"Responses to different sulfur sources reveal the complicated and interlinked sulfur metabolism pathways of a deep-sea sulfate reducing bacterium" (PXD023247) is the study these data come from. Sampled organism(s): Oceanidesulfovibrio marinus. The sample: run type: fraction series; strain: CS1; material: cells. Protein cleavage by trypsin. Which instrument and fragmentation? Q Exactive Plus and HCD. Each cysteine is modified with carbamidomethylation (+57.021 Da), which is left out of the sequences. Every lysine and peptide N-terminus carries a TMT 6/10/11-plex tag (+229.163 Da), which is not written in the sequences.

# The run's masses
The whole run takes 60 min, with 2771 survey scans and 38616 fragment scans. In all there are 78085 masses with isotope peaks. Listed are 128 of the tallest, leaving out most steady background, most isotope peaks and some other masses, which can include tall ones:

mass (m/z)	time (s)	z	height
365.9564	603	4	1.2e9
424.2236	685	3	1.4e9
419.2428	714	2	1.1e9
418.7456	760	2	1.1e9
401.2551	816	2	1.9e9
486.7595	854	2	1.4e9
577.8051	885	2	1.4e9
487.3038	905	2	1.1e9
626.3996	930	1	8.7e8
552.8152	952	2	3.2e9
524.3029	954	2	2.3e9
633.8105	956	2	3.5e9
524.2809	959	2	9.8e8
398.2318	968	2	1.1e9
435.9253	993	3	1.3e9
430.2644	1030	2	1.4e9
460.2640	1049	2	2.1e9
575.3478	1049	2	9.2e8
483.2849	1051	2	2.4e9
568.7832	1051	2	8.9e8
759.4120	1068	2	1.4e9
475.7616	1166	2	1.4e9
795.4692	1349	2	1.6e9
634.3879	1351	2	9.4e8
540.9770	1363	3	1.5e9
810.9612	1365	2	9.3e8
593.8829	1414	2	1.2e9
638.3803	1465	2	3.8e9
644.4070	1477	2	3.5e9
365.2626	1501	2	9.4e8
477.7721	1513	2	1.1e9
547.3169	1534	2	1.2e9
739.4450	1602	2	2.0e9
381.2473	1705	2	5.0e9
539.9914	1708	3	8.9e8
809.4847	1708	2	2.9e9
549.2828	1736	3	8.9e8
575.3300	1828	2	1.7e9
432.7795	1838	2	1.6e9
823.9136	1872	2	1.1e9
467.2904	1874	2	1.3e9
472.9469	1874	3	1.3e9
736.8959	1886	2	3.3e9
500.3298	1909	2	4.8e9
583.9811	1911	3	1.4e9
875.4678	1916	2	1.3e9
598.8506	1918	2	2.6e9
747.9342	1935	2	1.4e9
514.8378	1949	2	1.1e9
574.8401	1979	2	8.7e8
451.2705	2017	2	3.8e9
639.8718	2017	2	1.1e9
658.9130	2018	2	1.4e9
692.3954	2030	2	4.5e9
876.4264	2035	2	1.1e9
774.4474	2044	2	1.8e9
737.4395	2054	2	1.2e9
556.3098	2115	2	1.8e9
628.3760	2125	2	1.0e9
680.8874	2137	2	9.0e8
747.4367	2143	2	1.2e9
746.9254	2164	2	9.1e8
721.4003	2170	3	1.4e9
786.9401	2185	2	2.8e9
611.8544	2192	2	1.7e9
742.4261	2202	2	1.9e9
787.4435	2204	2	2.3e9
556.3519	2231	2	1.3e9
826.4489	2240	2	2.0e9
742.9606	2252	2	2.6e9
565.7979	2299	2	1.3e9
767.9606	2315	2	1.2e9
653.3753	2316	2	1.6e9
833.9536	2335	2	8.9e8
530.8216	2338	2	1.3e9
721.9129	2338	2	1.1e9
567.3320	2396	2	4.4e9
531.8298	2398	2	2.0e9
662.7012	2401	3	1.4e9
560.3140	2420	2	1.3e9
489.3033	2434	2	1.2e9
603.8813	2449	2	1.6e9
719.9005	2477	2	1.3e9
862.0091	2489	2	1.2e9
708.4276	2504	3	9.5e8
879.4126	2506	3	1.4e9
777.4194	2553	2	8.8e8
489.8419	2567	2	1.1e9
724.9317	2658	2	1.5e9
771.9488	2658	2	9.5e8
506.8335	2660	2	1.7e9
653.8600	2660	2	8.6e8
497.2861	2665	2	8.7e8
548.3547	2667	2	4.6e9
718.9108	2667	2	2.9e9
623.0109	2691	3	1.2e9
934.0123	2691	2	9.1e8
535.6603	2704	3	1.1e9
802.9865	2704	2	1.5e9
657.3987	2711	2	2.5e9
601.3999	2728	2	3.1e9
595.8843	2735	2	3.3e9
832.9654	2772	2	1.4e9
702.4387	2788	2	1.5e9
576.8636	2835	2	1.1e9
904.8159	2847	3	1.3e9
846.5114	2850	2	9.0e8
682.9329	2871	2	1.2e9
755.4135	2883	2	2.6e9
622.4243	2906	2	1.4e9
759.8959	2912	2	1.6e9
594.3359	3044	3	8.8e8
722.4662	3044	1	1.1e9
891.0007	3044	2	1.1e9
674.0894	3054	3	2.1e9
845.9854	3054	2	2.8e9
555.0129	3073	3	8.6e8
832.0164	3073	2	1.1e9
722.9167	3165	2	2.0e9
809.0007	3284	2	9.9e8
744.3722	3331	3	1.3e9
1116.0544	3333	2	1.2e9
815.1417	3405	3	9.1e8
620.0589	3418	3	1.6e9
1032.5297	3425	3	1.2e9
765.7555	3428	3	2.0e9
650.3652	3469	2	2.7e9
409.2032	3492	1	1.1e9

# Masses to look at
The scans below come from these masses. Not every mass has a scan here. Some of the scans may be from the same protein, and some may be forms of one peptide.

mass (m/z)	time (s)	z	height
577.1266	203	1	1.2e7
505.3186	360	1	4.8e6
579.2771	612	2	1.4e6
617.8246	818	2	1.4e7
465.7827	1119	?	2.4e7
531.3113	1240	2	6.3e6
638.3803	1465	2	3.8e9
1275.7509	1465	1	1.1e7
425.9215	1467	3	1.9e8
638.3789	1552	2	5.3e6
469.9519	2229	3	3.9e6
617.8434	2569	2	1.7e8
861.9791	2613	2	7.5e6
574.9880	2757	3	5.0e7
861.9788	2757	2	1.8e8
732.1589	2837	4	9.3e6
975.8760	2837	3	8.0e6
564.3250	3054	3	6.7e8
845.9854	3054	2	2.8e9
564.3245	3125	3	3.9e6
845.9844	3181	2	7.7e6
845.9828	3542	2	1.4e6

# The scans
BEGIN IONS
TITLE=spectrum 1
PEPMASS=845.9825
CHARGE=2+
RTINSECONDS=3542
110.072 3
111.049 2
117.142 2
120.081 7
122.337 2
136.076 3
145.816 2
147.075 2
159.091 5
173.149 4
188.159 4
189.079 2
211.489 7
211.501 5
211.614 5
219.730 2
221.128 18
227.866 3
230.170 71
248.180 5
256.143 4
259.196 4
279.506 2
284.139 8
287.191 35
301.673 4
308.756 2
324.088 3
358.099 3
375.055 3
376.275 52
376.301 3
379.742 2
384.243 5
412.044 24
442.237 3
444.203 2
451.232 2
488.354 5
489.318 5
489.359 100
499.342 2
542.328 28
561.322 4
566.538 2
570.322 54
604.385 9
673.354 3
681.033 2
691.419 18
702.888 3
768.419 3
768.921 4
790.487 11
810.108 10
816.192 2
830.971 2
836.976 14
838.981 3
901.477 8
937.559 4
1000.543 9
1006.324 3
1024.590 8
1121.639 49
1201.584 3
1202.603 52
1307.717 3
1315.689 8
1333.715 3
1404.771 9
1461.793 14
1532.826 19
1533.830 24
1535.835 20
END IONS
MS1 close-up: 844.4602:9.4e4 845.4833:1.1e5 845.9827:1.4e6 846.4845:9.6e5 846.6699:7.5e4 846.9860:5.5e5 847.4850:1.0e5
Rank 1: GPWPSFVSDIK (confidence 0.99)
Source protein: Dissimilatory-type sulfite reductase subunit alpha (dsrA, A0A6P1ZMT0)
Marked peaks: 489.359 y2, 230.170 whole tag, 570.322 b3, 1202.603 b9, 376.275 y1, 1121.639 y8, 287.191 b1, 542.328 a3, 691.419 y4, 836.976 precursor-18(2+), 790.487 y5, 1404.771 y10, 604.385 y3, 1000.543 b7, 284.139 internal PW, 901.477 b6, 1024.590 y7, 1315.689 b10, 120.081 Imm-F, 159.091 Imm-W, 384.243 b2, 561.322 y8(2+), 259.196 a1, 937.559 y6, 256.143 internal PW-28, 1307.717 y9, 702.888 y10(2+)

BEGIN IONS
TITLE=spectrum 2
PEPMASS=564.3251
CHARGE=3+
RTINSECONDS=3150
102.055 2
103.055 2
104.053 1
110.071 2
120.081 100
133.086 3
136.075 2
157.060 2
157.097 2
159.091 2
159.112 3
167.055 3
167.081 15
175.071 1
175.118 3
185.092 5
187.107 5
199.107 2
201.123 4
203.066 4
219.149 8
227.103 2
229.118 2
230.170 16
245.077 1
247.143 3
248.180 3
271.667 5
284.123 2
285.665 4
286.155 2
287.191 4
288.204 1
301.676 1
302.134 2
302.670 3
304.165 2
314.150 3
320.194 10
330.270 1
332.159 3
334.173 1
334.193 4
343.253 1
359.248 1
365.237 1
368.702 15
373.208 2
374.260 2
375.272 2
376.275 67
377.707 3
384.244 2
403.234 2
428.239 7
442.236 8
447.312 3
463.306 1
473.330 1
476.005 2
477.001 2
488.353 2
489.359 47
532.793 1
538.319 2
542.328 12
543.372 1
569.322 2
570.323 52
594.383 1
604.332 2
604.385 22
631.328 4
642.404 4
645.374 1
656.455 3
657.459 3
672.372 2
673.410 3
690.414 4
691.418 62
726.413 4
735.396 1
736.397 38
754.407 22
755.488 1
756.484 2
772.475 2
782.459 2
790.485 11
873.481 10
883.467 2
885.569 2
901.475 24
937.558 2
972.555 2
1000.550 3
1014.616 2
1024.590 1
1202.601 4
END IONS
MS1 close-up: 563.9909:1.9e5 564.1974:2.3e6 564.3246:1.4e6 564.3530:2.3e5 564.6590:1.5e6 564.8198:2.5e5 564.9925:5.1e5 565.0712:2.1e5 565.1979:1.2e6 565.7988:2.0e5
Same neutral mass as scan 1, at another charge, but 7 min earlier. Recurring here: scan 1's b9, y1, y2, y3, y4, y5, y6 and y7.
Rank 1: GPWPSFVSDIK (confidence 0.99)
Source protein: Dissimilatory-type sulfite reductase subunit alpha (dsrA, A0A6P1ZMT0)
Marked peaks: 120.081 Imm-F, 376.275 y1, 691.418 y4, 570.323 b3, 489.359 y2, 736.397 b5-18, 901.475 b6, 604.385 y3, 754.407 b5, 230.170 whole tag, 167.081 internal PS-18, 542.328 a3, 790.485 y5, 873.481 a6, 219.149 internal FV-28, 185.092 internal PS, 187.107 internal VS, 203.066 internal SD, 1202.601 b9, 201.123 internal DI-28, 287.191 b1, 726.413 a5, 673.410 y4-18, 332.159 internal PSF, 314.150 internal PSF-18, 159.112 internal VS-28, 1000.550 b7, 247.143 internal FV, 937.558 y6, 772.475 y5-18, 883.467 b6-18, 159.091 Imm-W, 157.097 internal PS-28, 302.134 internal VSD, 384.244 b2, 284.123 internal VSD-18, 229.118 internal DI, 1024.590 y7, 175.071 internal SD-28, 359.248 y1-17, 334.173 internal SFV

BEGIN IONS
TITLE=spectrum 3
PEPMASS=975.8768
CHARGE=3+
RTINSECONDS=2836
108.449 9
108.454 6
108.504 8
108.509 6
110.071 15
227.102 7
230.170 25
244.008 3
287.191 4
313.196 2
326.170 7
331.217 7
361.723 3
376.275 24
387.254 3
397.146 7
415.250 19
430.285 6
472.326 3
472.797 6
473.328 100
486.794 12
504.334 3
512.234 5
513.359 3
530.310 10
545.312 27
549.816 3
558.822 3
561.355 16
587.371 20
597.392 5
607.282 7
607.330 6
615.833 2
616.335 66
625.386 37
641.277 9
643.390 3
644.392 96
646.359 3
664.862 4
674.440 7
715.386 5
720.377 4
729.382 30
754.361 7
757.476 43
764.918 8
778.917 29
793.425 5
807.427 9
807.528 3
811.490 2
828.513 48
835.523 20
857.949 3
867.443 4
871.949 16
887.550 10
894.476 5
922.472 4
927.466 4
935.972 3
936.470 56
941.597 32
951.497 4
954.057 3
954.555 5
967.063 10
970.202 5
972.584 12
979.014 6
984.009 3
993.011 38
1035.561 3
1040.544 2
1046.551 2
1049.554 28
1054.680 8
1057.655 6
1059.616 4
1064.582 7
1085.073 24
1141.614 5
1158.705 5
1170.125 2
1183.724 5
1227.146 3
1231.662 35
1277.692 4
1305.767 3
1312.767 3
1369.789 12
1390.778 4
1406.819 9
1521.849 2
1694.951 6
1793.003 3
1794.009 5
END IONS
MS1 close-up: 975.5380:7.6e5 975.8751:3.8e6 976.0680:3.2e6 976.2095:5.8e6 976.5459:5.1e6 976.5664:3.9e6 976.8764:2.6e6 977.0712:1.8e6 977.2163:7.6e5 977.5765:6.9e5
Rank 1: GQPLPLHSGDPEVGEEILAIGNPK (confidence 0.99)
Source protein: Trypsin-like peptidase domain-containing protein (DQK91_21055, A0A6P1ZCA3)
Marked peaks: 473.328 y2, 644.392 y4, 616.335 b10(2+), 936.470 b16(2+), 828.513 y6, 757.476 y5, 993.011 b17(2+), 625.386 b4, 1231.662 b10, 941.597 y7, 729.382 b12(2+), 778.917 b13(2+), 1049.554 b18(2+), 230.170 whole tag, 1085.073 b19(2+), 376.275 y1, 835.523 b6, 587.371 y3, 415.250 b2, 871.949 b15(2+), 110.071 Imm-H, 972.584 b7, 1369.789 y11, 486.794 b7(2+), 530.310 b8(2+), 641.277 internal PEVGEE, 807.427 b14(2+), 1054.680 y8, 227.102 internal PE, 326.170 internal PEV, 607.282 internal PLHSGD, 397.146 internal HSGD, 1694.951 y14, 607.330 b10-18(2+), 1183.724 y9, 512.234 internal PEVGE, 970.202 precursor-17(3+), 597.392 a4, 1141.614 b20(2+), 927.466 b16-18(2+), 720.377 b12-18(2+), 287.191 b1, 664.862 b11(2+), 1059.616 b8, 807.528 a6, 549.816 b9-18(2+), 558.822 b9(2+), 984.009 b17-18(2+), 387.254 a2, 1312.767 y10, 1227.146 b22(2+), 1040.544 b18-18(2+), 1170.125 b21(2+), 811.490 y6-17

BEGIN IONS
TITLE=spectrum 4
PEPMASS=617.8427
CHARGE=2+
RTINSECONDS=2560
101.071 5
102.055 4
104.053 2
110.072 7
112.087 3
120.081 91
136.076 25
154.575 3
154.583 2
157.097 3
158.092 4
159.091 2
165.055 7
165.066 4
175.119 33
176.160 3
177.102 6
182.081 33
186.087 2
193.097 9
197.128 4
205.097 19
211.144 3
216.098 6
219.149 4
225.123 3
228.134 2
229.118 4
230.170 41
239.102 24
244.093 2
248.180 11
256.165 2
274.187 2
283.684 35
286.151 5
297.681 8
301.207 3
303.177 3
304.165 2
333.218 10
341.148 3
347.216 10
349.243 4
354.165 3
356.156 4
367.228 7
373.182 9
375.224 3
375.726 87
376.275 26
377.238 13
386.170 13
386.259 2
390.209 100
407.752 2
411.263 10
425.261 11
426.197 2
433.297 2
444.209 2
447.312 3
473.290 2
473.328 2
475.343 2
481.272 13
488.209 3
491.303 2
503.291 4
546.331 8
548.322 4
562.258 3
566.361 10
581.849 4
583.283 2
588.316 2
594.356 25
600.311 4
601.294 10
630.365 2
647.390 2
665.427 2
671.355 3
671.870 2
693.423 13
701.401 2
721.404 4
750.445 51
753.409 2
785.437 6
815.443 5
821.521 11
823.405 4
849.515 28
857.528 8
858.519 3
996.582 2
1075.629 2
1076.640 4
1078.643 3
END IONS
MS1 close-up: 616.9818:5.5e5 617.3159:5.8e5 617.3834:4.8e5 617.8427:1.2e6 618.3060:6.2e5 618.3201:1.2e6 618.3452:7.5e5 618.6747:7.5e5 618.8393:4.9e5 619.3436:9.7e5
Rank 1: HGGIVGVFGY (confidence 0.99)
Source protein: Dissimilatory-type sulfite reductase subunit alpha (dsrA, A0A6P1ZMT0)
Marked peaks: 120.081 Imm-F, 375.726 b6(2+), 750.445 b6, 230.170 whole tag, 182.081 y1, 849.515 b7, 136.076 Imm-Y, 594.356 b4, 239.102 y2, 205.097 internal FG, 693.423 b5, 481.272 b3, 386.170 y3, 821.521 a7, 425.261 b7(2+), 347.216 b5(2+), 566.361 a4, 110.072 Imm-H, 367.228 b1, 177.102 internal FG-28, 157.097 internal VG, 996.582 b8, 665.427 a5, 304.165 internal GVF, 256.165 internal VGV, 228.134 internal GGI

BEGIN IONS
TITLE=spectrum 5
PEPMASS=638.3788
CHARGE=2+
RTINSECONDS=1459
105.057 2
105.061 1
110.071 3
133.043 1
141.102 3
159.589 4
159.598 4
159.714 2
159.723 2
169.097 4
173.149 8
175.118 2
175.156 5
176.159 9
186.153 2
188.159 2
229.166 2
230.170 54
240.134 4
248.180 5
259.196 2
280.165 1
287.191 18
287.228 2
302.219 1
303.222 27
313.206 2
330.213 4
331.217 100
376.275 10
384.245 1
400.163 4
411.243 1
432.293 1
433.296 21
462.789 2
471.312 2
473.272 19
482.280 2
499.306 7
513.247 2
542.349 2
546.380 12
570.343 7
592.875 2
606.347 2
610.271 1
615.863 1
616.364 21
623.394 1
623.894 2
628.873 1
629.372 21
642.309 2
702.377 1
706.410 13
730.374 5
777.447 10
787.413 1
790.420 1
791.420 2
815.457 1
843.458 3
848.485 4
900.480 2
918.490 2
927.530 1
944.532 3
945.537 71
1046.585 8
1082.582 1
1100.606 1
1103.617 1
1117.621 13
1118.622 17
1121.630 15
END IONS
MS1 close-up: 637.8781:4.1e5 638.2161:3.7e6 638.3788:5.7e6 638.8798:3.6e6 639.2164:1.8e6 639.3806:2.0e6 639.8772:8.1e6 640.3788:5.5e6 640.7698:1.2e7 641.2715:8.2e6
Rank 1: TPAACLGK (confidence 0.99)
Source protein: Dissimilatory-type sulfite reductase subunit alpha (dsrA, A0A6P1ZMT0)
Marked peaks: 331.217 b1, 945.537 y7, 230.170 whole tag, 303.222 a1, 629.372 precursor-18(2+), 433.296 y2, 473.272 y7(2+), 706.410 y4, 546.380 y3, 777.447 y5, 376.275 y1, 570.343 b4, 499.306 b3, 730.374 b5, 169.097 internal PA, 848.485 y6, 400.163 internal PAAC, 240.134 internal PAA, 843.458 b6, 141.102 internal PA-28, 900.480 b7, 471.312 a3, 513.247 internal PAACL, 542.349 a4, 133.043 Imm-C(cam), 702.377 a5, 815.457 a6

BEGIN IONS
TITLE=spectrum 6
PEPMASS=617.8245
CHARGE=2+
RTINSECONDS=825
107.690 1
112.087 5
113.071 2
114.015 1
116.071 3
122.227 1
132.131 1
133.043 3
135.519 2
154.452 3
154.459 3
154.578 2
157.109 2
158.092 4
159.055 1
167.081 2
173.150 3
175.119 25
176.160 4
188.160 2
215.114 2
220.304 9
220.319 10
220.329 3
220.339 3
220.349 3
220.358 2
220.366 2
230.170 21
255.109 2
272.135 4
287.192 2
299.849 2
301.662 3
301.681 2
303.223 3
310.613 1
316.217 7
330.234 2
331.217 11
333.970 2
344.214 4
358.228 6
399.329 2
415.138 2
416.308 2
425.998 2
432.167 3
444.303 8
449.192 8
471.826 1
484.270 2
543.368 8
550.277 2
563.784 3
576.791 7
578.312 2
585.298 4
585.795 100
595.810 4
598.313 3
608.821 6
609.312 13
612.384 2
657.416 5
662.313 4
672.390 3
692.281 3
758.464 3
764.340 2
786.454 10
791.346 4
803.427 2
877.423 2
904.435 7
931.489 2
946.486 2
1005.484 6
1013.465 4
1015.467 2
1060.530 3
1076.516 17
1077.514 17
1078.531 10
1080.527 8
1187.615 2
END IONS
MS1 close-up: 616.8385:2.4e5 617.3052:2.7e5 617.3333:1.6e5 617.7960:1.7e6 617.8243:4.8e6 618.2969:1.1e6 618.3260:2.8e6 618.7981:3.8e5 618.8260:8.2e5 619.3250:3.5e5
Rank 1: TIVNECNR (confidence 0.99)
Source protein: histidine kinase (DQK91_21605, A0A6P1ZBP5)
Marked peaks: 175.119 y1, 230.170 whole tag, 609.312 precursor-17(2+), 331.217 b1, 786.454 b5, 444.303 b2, 449.192 y3, 543.368 b3, 904.435 y7, 608.821 precursor-18(2+), 112.087 Imm-R-17, 657.416 b4, 791.346 y6, 158.092 y1-17, 272.135 y2-17, 1060.530 b7, 303.223 a1, 133.043 Imm-C(cam), 432.167 y3-17, 692.281 y5, 758.464 a5, 946.486 b6, 157.109 y1-18, 416.308 a2

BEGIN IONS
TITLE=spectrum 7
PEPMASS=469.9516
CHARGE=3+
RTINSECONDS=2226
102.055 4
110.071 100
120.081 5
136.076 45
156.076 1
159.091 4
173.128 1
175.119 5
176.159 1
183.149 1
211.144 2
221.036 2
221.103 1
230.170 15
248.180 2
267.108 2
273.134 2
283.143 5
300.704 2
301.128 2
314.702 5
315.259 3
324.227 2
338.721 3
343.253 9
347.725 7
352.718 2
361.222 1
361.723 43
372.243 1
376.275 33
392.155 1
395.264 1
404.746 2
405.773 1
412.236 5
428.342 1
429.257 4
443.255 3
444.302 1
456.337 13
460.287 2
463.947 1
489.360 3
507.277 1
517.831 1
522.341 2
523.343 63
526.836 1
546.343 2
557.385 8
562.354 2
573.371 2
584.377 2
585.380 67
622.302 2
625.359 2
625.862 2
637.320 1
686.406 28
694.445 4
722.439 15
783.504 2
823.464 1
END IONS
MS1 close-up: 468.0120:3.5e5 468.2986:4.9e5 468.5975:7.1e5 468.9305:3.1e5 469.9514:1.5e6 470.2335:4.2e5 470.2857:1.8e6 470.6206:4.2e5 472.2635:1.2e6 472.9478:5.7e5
Rank 1: LLEHYFK (confidence 0.99)
Source protein: histidine kinase (DQK91_21605, A0A6P1ZBP5)
Marked peaks: 110.071 Imm-H, 585.380 b3, 523.343 y2, 136.076 Imm-Y, 361.723 b4(2+), 376.275 y1, 686.406 y3, 230.170 whole tag, 722.439 b4, 456.337 b2, 343.253 b1, 557.385 a3, 120.081 Imm-F, 412.236 y4(2+), 694.445 a4, 102.055 Imm-E, 443.255 b5(2+), 315.259 a1, 273.134 internal HY-28, 301.128 internal HY, 352.718 b4-18(2+), 267.108 internal EH, 463.947 precursor-18(3+), 428.342 a2, 823.464 y4

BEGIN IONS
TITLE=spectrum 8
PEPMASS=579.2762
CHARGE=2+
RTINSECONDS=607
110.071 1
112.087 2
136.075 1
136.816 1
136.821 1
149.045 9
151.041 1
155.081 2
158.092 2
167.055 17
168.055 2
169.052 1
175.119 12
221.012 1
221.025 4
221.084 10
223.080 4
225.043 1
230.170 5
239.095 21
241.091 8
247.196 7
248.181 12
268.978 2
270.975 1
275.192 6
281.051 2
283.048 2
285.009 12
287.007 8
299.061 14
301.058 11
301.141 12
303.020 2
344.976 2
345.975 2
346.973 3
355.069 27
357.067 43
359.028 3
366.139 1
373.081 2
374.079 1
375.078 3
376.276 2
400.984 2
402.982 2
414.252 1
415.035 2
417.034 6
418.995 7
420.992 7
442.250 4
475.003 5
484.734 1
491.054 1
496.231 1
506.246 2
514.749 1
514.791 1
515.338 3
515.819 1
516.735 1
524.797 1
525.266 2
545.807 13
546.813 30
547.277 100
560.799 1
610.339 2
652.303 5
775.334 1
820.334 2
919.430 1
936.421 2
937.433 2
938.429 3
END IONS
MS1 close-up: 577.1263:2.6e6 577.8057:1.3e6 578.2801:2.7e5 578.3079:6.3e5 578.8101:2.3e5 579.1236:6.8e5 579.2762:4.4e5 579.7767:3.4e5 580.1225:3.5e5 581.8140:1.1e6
Rank 1: unknown

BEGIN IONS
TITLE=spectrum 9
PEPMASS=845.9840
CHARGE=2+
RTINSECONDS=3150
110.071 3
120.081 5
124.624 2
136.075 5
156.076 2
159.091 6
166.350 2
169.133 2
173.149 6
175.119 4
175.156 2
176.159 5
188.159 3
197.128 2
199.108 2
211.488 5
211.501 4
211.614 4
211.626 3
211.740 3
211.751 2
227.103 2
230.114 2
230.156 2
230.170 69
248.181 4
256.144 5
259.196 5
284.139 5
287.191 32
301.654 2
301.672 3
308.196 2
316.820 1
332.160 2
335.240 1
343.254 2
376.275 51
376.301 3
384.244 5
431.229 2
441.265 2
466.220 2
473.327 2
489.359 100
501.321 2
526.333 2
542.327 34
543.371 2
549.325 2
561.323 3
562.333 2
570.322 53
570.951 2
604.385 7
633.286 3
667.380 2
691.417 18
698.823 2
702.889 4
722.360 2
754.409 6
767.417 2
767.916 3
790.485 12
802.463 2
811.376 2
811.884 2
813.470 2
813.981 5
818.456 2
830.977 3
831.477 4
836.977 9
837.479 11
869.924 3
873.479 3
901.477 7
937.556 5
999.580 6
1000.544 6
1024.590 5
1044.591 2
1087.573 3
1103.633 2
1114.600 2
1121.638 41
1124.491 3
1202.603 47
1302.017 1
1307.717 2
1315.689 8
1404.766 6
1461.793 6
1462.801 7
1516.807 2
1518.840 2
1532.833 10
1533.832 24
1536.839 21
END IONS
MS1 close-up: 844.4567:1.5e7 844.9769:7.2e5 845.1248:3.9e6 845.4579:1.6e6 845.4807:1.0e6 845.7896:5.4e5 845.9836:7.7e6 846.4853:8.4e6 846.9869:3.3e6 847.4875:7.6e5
The same neutral mass as scan 2, at another charge and at about the same time. Shared peaks include that scan's b9, y1, y2, y3, y4, y5, y6 and y7.
Rank 1: GPWPSFVSDIK (confidence 0.99)
Source protein: Dissimilatory-type sulfite reductase subunit alpha (dsrA, A0A6P1ZMT0)
Marked peaks: 489.359 y2, 230.170 whole tag, 570.322 b3, 376.275 y1, 1202.603 b9, 1121.638 y8, 542.327 a3, 287.191 b1, 691.417 y4, 790.485 y5, 837.479 precursor-18(2+) M+1, 836.977 precursor-18(2+), 1315.689 b10, 901.477 b6, 604.385 y3, 1000.544 b7, 1404.766 y10, 159.091 Imm-W, 754.409 b5, 120.081 Imm-F, 384.244 b2, 284.139 internal PW, 256.144 internal PW-28, 259.196 a1, 937.556 y6, 1024.590 y7, 702.889 y10(2+), 561.323 y8(2+), 1087.573 b8, 873.479 a6, 633.286 internal PSFVSD, 1307.717 y9, 332.160 internal PSF, 1103.633 y8-18, 431.229 internal PSFV, 667.380 b4

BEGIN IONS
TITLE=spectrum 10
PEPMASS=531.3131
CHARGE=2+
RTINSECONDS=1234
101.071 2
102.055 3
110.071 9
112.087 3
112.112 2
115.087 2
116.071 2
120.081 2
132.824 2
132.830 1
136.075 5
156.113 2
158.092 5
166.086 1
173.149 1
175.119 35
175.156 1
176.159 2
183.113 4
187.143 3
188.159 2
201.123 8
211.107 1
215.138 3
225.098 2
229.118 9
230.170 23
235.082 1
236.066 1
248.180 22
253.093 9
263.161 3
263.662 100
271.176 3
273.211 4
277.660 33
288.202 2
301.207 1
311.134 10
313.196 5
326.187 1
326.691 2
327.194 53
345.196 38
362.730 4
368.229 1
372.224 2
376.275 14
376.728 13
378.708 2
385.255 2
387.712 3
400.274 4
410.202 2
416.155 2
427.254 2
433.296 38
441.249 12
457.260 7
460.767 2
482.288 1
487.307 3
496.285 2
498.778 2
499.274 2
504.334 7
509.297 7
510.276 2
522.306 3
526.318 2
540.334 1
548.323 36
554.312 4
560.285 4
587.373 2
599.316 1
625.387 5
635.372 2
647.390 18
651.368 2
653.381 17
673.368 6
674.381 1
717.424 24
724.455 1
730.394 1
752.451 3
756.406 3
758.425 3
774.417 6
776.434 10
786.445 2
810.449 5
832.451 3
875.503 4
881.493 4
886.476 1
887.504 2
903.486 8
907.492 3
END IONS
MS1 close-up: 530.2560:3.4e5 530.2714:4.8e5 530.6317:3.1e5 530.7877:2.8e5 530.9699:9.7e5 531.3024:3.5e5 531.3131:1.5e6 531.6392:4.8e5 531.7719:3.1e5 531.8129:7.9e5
Rank 1: N(deam)GGTITIR (confidence 0.99)
Source protein: histidine kinase (DQK91_21605, A0A6P1ZBP5)
Marked peaks: 345.196 b1, 175.119 y1, 717.424 y7, 230.170 whole tag, 774.417 b6, 673.368 b5, 158.092 y1-17, 560.285 b4, 271.176 y2-17, 756.406 b6-18, 522.306 precursor-18(2+), 112.087 Imm-R-17, 887.504 b7, 372.224 y3-17, 288.202 y2

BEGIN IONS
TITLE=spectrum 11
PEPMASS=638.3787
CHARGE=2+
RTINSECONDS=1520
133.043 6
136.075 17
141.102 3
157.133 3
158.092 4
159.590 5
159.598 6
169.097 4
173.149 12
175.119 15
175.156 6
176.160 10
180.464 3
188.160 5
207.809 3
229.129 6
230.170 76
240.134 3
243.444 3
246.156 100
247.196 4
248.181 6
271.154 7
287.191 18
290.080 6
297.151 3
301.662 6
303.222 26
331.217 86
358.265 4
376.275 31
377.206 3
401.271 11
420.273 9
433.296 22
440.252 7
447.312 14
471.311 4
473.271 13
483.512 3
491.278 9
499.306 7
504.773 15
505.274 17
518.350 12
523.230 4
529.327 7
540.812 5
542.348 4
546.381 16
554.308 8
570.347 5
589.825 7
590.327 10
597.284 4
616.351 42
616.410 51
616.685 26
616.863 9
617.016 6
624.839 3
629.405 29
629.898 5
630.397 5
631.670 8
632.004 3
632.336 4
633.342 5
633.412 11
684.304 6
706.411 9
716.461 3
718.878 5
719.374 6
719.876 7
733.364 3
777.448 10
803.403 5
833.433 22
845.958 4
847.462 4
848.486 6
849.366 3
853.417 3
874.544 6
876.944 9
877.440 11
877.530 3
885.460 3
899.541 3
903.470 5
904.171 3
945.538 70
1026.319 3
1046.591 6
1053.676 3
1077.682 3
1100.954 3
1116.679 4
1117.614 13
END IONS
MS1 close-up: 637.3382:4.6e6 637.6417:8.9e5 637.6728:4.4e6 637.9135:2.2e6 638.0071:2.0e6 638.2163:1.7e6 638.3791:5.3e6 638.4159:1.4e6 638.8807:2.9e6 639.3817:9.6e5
Same precursor as scan 5. The peaks in common include scan 5's y1, y2, y3, y4, y5, y6, y7 and y7(2+).
Rank 1: TPAACLGK (confidence 0.99)
Source protein: Dissimilatory-type sulfite reductase subunit alpha (dsrA, A0A6P1ZMT0)
Marked peaks: 331.217 b1, 230.170 whole tag, 945.538 y7, 376.275 y1, 303.222 a1, 433.296 y2, 546.381 y3, 473.271 y7(2+), 777.448 y5, 706.411 y4, 499.306 b3, 848.486 y6, 133.043 Imm-C(cam), 570.347 b4, 358.265 y1-18, 471.311 a3, 542.348 a4, 240.134 internal PAA

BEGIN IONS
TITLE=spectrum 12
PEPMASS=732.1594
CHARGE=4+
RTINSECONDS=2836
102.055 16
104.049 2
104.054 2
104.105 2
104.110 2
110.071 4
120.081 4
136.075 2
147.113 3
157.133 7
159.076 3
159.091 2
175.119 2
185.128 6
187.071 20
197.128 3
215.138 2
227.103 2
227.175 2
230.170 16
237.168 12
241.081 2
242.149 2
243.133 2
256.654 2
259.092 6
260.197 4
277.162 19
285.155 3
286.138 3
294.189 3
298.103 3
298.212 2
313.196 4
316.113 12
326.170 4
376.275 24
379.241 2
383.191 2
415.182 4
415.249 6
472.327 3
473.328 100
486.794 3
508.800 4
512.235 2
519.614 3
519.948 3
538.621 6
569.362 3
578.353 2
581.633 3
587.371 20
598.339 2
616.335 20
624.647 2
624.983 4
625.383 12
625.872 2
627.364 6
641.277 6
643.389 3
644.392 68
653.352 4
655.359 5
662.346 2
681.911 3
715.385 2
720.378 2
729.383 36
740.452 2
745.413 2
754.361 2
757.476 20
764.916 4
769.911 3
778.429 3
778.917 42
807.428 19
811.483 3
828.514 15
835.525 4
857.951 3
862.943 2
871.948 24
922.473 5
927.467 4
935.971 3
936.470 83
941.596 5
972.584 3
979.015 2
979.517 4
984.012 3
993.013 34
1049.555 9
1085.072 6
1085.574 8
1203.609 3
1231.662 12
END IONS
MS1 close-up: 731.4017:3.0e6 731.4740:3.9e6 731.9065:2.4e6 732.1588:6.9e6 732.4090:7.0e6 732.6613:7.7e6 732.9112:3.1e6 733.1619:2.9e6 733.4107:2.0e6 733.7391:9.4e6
Same neutral mass as scan 3, at another charge and at about the same time. The peaks in common include scan 3's b19(2+), y1, y2, y3, y4, y5, y6 and y7.
Rank 1: GQPLPLHSGDPEVGEEILAIGNPK (confidence 0.99)
Source protein: Trypsin-like peptidase domain-containing protein (DQK91_21055, A0A6P1ZCA3)
Marked peaks: 473.328 y2, 936.470 b16(2+), 644.392 y4, 778.917 b13(2+), 729.383 b12(2+), 993.013 b17(2+), 376.275 y1, 871.948 b15(2+), 757.476 y5, 187.071 internal GE, 587.371 y3, 616.335 b10(2+), 807.428 b14(2+), 102.055 Imm-E, 230.170 whole tag, 828.514 y6, 1231.662 b10, 316.113 internal GEE, 625.383 b4, 237.168 y2(2+), 1049.555 b18(2+), 1085.574 b19(2+) M+1, 157.133 internal LA-28, 259.092 internal EE, 641.277 internal PEVGEE, 185.128 internal LA, 627.364 y4-17, 415.249 b2, 1085.072 b19(2+), 941.596 y7, 835.525 b6, 415.182 internal EVGE, 110.071 Imm-H, 326.170 internal PEV, 927.467 b16-18(2+), 294.189 y3(2+), 769.911 b13-18(2+), 285.155 internal IGN, 972.584 b7, 984.012 b17-18(2+), 811.483 y6-17, 569.362 y3-18, 286.138 internal EVG, 298.103 internal GEE-18, 159.076 internal GE-28, 486.794 b7(2+), 227.103 internal PE, 740.452 y5-17, 227.175 internal IL, 379.241 y5(2+), 241.081 internal EE-18, 862.943 b15-18(2+), 298.212 internal ILA, 512.235 internal PEVGE, 242.149 internal AIG, 243.133 internal EI, 720.378 b12-18(2+), 383.191 internal PEVG, 215.138 internal EI-28

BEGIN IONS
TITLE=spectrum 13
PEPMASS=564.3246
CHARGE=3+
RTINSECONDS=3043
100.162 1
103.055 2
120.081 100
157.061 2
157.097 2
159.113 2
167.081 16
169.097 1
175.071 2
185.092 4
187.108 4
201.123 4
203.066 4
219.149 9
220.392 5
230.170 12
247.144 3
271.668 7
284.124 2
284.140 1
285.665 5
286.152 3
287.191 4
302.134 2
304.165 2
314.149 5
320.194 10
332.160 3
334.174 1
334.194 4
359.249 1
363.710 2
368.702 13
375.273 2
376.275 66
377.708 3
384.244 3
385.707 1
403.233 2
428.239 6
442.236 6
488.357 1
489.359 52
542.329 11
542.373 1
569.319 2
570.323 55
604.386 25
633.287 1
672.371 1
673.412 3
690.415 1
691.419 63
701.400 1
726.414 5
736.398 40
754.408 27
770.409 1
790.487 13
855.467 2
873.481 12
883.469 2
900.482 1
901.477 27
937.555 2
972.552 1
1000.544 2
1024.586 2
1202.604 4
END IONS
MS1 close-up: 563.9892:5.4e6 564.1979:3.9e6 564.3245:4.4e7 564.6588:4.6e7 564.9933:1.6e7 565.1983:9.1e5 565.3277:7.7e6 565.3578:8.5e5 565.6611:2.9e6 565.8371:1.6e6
Same neutral mass as scan 9, at another charge, but 2 min earlier. Shared peaks include that scan's b9, y1, y2, y3, y4, y5, y6 and y7.
Rank 1: GPWPSFVSDIK (confidence 0.99)
Source protein: Dissimilatory-type sulfite reductase subunit alpha (dsrA, A0A6P1ZMT0)
Marked peaks: 120.081 Imm-F, 376.275 y1, 691.419 y4, 570.323 b3, 489.359 y2, 736.398 b5-18, 901.477 b6, 754.408 b5, 604.386 y3, 167.081 internal PS-18, 790.487 y5, 230.170 whole tag, 873.481 a6, 542.329 a3, 219.149 internal FV-28, 314.149 internal PSF-18, 726.414 a5, 287.191 b1, 187.108 internal VS, 185.092 internal PS, 1202.604 b9, 203.066 internal SD, 247.144 internal FV, 673.412 y4-18, 332.160 internal PSF, 384.244 b2, 883.469 b6-18, 157.097 internal PS-28, 302.134 internal VSD, 1000.544 b7, 159.113 internal VS-28, 937.555 y6, 1024.586 y7, 175.071 internal SD-28, 284.124 internal VSD-18, 334.174 internal SFV, 359.249 y1-17, 169.097 internal VS-18, 972.552 a7, 633.287 internal PSFVSD, 284.140 internal PW

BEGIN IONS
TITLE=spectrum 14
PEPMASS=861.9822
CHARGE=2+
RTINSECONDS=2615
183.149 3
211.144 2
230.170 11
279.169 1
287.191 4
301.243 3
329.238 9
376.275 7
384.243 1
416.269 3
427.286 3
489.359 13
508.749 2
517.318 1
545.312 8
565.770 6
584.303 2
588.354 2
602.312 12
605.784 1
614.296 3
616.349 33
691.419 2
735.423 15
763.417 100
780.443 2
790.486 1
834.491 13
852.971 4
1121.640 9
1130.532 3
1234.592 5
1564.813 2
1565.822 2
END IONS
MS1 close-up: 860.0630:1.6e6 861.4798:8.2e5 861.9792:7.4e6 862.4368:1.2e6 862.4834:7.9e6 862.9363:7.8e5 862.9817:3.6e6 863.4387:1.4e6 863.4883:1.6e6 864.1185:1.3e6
Compared with scan 2, this peptide measures about 32.00 Da heavier. The peaks in common include that scan's b1, b2, y1, y2, y4 and y5. Moved by the same mass: that scan's b3 to 602.312, b9 to 1234.592.
Rank 1: GPW(diox)PSFVSDIK (confidence 0.90)
Source protein: Dissimilatory-type sulfite reductase subunit alpha (dsrA, A0A6P1ZMT0)
Marked peaks: 489.359 y2, 602.312 b3, 230.170 whole tag, 1121.640 y8, 376.275 y1, 1234.592 b9, 287.191 b1, 852.971 precursor-18(2+), 691.419 y4, 584.303 b3-18, 790.486 y5, 384.243 b2

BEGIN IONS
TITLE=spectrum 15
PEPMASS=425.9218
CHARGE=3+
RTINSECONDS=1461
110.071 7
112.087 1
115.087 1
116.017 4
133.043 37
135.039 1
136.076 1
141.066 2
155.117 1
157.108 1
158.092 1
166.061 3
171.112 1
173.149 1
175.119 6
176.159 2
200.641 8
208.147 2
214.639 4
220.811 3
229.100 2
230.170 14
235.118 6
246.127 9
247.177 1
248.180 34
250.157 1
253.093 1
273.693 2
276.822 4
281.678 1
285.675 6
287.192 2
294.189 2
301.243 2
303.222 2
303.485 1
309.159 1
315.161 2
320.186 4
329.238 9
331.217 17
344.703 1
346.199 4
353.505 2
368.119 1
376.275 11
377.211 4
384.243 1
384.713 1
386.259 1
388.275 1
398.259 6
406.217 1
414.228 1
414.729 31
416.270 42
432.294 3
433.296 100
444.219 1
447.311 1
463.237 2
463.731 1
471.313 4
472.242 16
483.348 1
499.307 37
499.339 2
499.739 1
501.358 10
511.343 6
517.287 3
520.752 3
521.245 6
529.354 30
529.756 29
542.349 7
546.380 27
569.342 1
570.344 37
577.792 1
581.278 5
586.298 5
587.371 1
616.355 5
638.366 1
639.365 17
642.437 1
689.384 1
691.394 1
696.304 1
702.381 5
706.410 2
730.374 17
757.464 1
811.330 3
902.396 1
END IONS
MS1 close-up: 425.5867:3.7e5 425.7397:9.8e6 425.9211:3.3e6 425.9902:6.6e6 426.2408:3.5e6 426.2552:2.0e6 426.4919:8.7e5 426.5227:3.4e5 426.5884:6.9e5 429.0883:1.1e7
The same neutral mass as scan 5, at another charge and at about the same time. Recurring here: that scan's b1, b3, b4, b5, y1, y2, y3 and y4.
Rank 1: TPAACLGK (confidence 0.99)
Source protein: Dissimilatory-type sulfite reductase subunit alpha (dsrA, A0A6P1ZMT0)
Marked peaks: 433.296 y2, 416.270 y2-17, 570.344 b4, 133.043 Imm-C(cam), 499.307 b3, 529.354 y3-17, 546.380 y3, 331.217 b1, 730.374 b5, 230.170 whole tag, 376.275 y1, 542.349 a4, 702.381 a5, 471.313 a3, 706.410 y4, 303.222 a1, 273.693 y3(2+), 171.112 internal LG, 689.384 y4-17

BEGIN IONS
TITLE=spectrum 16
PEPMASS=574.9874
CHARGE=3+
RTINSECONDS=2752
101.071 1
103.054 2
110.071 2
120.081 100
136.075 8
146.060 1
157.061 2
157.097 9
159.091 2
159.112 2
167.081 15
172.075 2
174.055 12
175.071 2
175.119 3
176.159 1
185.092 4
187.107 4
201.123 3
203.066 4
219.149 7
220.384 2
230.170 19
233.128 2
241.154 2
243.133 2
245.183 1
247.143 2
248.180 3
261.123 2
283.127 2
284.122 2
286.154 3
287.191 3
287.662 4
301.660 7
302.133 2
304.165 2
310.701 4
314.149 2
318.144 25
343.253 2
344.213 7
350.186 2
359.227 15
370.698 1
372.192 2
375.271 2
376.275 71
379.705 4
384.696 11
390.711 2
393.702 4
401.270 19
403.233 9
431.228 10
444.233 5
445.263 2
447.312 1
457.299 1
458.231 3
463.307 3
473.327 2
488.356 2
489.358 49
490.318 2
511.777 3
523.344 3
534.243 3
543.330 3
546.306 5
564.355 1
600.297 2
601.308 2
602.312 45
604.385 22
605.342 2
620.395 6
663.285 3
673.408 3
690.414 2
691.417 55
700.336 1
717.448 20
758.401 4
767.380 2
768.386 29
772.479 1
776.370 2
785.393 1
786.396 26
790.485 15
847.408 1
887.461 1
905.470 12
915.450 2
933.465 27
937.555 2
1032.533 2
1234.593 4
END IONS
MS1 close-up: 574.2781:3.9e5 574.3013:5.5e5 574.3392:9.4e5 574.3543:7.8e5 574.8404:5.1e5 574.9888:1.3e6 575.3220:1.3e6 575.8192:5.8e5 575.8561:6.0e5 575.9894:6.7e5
The same neutral mass as scan 14, at another charge, but 2 min later. Recurring here: that scan's b1, b3, b9, y1, y2, y4 and y5.
Rank 1: GPW(diox)PSFVSDIK (confidence 0.90)
Source protein: Dissimilatory-type sulfite reductase subunit alpha (dsrA, A0A6P1ZMT0)
Marked peaks: 120.081 Imm-F, 376.275 y1, 691.417 y4, 489.358 y2, 602.312 b3, 768.386 b5-18, 933.465 b6, 786.396 b5, 604.385 y3, 230.170 whole tag, 790.485 y5, 167.081 internal PS-18, 905.470 a6, 431.228 internal PSFV, 157.097 internal PS-28, 219.149 internal FV-28, 758.401 a5, 187.107 internal VS, 185.092 internal PS, 203.066 internal SD, 1234.593 b9, 673.408 y4-18, 287.191 b1, 937.555 y6, 1032.533 b7, 175.071 internal SD-28, 159.112 internal VS-28, 284.122 internal VSD-18, 915.450 b6-18, 159.091 Imm-W, 247.143 internal FV, 302.133 internal VSD, 772.479 y5-18, 245.183 y2(2+)

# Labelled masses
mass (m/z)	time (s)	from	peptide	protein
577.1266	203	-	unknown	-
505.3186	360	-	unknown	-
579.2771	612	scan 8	unknown	-
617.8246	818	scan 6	TIVNECNR	histidine kinase (A0A6P1ZBP5)
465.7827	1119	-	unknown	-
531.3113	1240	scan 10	N(deam)GGTITIR	histidine kinase (A0A6P1ZBP5)
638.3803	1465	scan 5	TPAACLGK	dsrA
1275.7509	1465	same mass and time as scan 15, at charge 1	TPAACLGK	dsrA
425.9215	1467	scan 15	TPAACLGK	dsrA
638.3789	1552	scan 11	TPAACLGK	dsrA
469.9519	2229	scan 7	LLEHYFK	histidine kinase (A0A6P1ZBP5)
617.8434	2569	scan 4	HGGIVGVFGY	dsrA
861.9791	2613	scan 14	GPW(diox)PSFVSDIK	dsrA
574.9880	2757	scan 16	GPW(diox)PSFVSDIK	dsrA
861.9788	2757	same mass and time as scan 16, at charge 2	GPW(diox)PSFVSDIK	dsrA
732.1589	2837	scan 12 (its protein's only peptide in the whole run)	GQPLPLHSGDPEVGEEILAIGNPK	Trypsin-like peptidase domain-containing protein (A0A6P1ZCA3) (rests on one peptide)
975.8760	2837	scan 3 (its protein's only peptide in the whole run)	GQPLPLHSGDPEVGEEILAIGNPK	Trypsin-like peptidase domain-containing protein (A0A6P1ZCA3) (rests on one peptide)
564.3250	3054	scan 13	GPWPSFVSDIK	dsrA
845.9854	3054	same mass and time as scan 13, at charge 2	GPWPSFVSDIK	dsrA
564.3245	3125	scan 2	GPWPSFVSDIK	dsrA
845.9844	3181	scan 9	GPWPSFVSDIK	dsrA
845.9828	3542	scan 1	GPWPSFVSDIK	dsrA

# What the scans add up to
- Scans 1, 2, 4, 5, 9, 11, 13, 14, 15 and 16: 3 peptides of Dissimilatory-type sulfite reductase subunit alpha (dsrA, A0A6P1ZMT0). These scans cover residues 15-25, 67-76 and 173-180 of its 437 residues.
- Scans 6, 7 and 10: 3 peptides of histidine kinase (DQK91_21605, A0A6P1ZBP5). These scans cover residues 227-234, 267-273 and 322-329 of its 415 residues.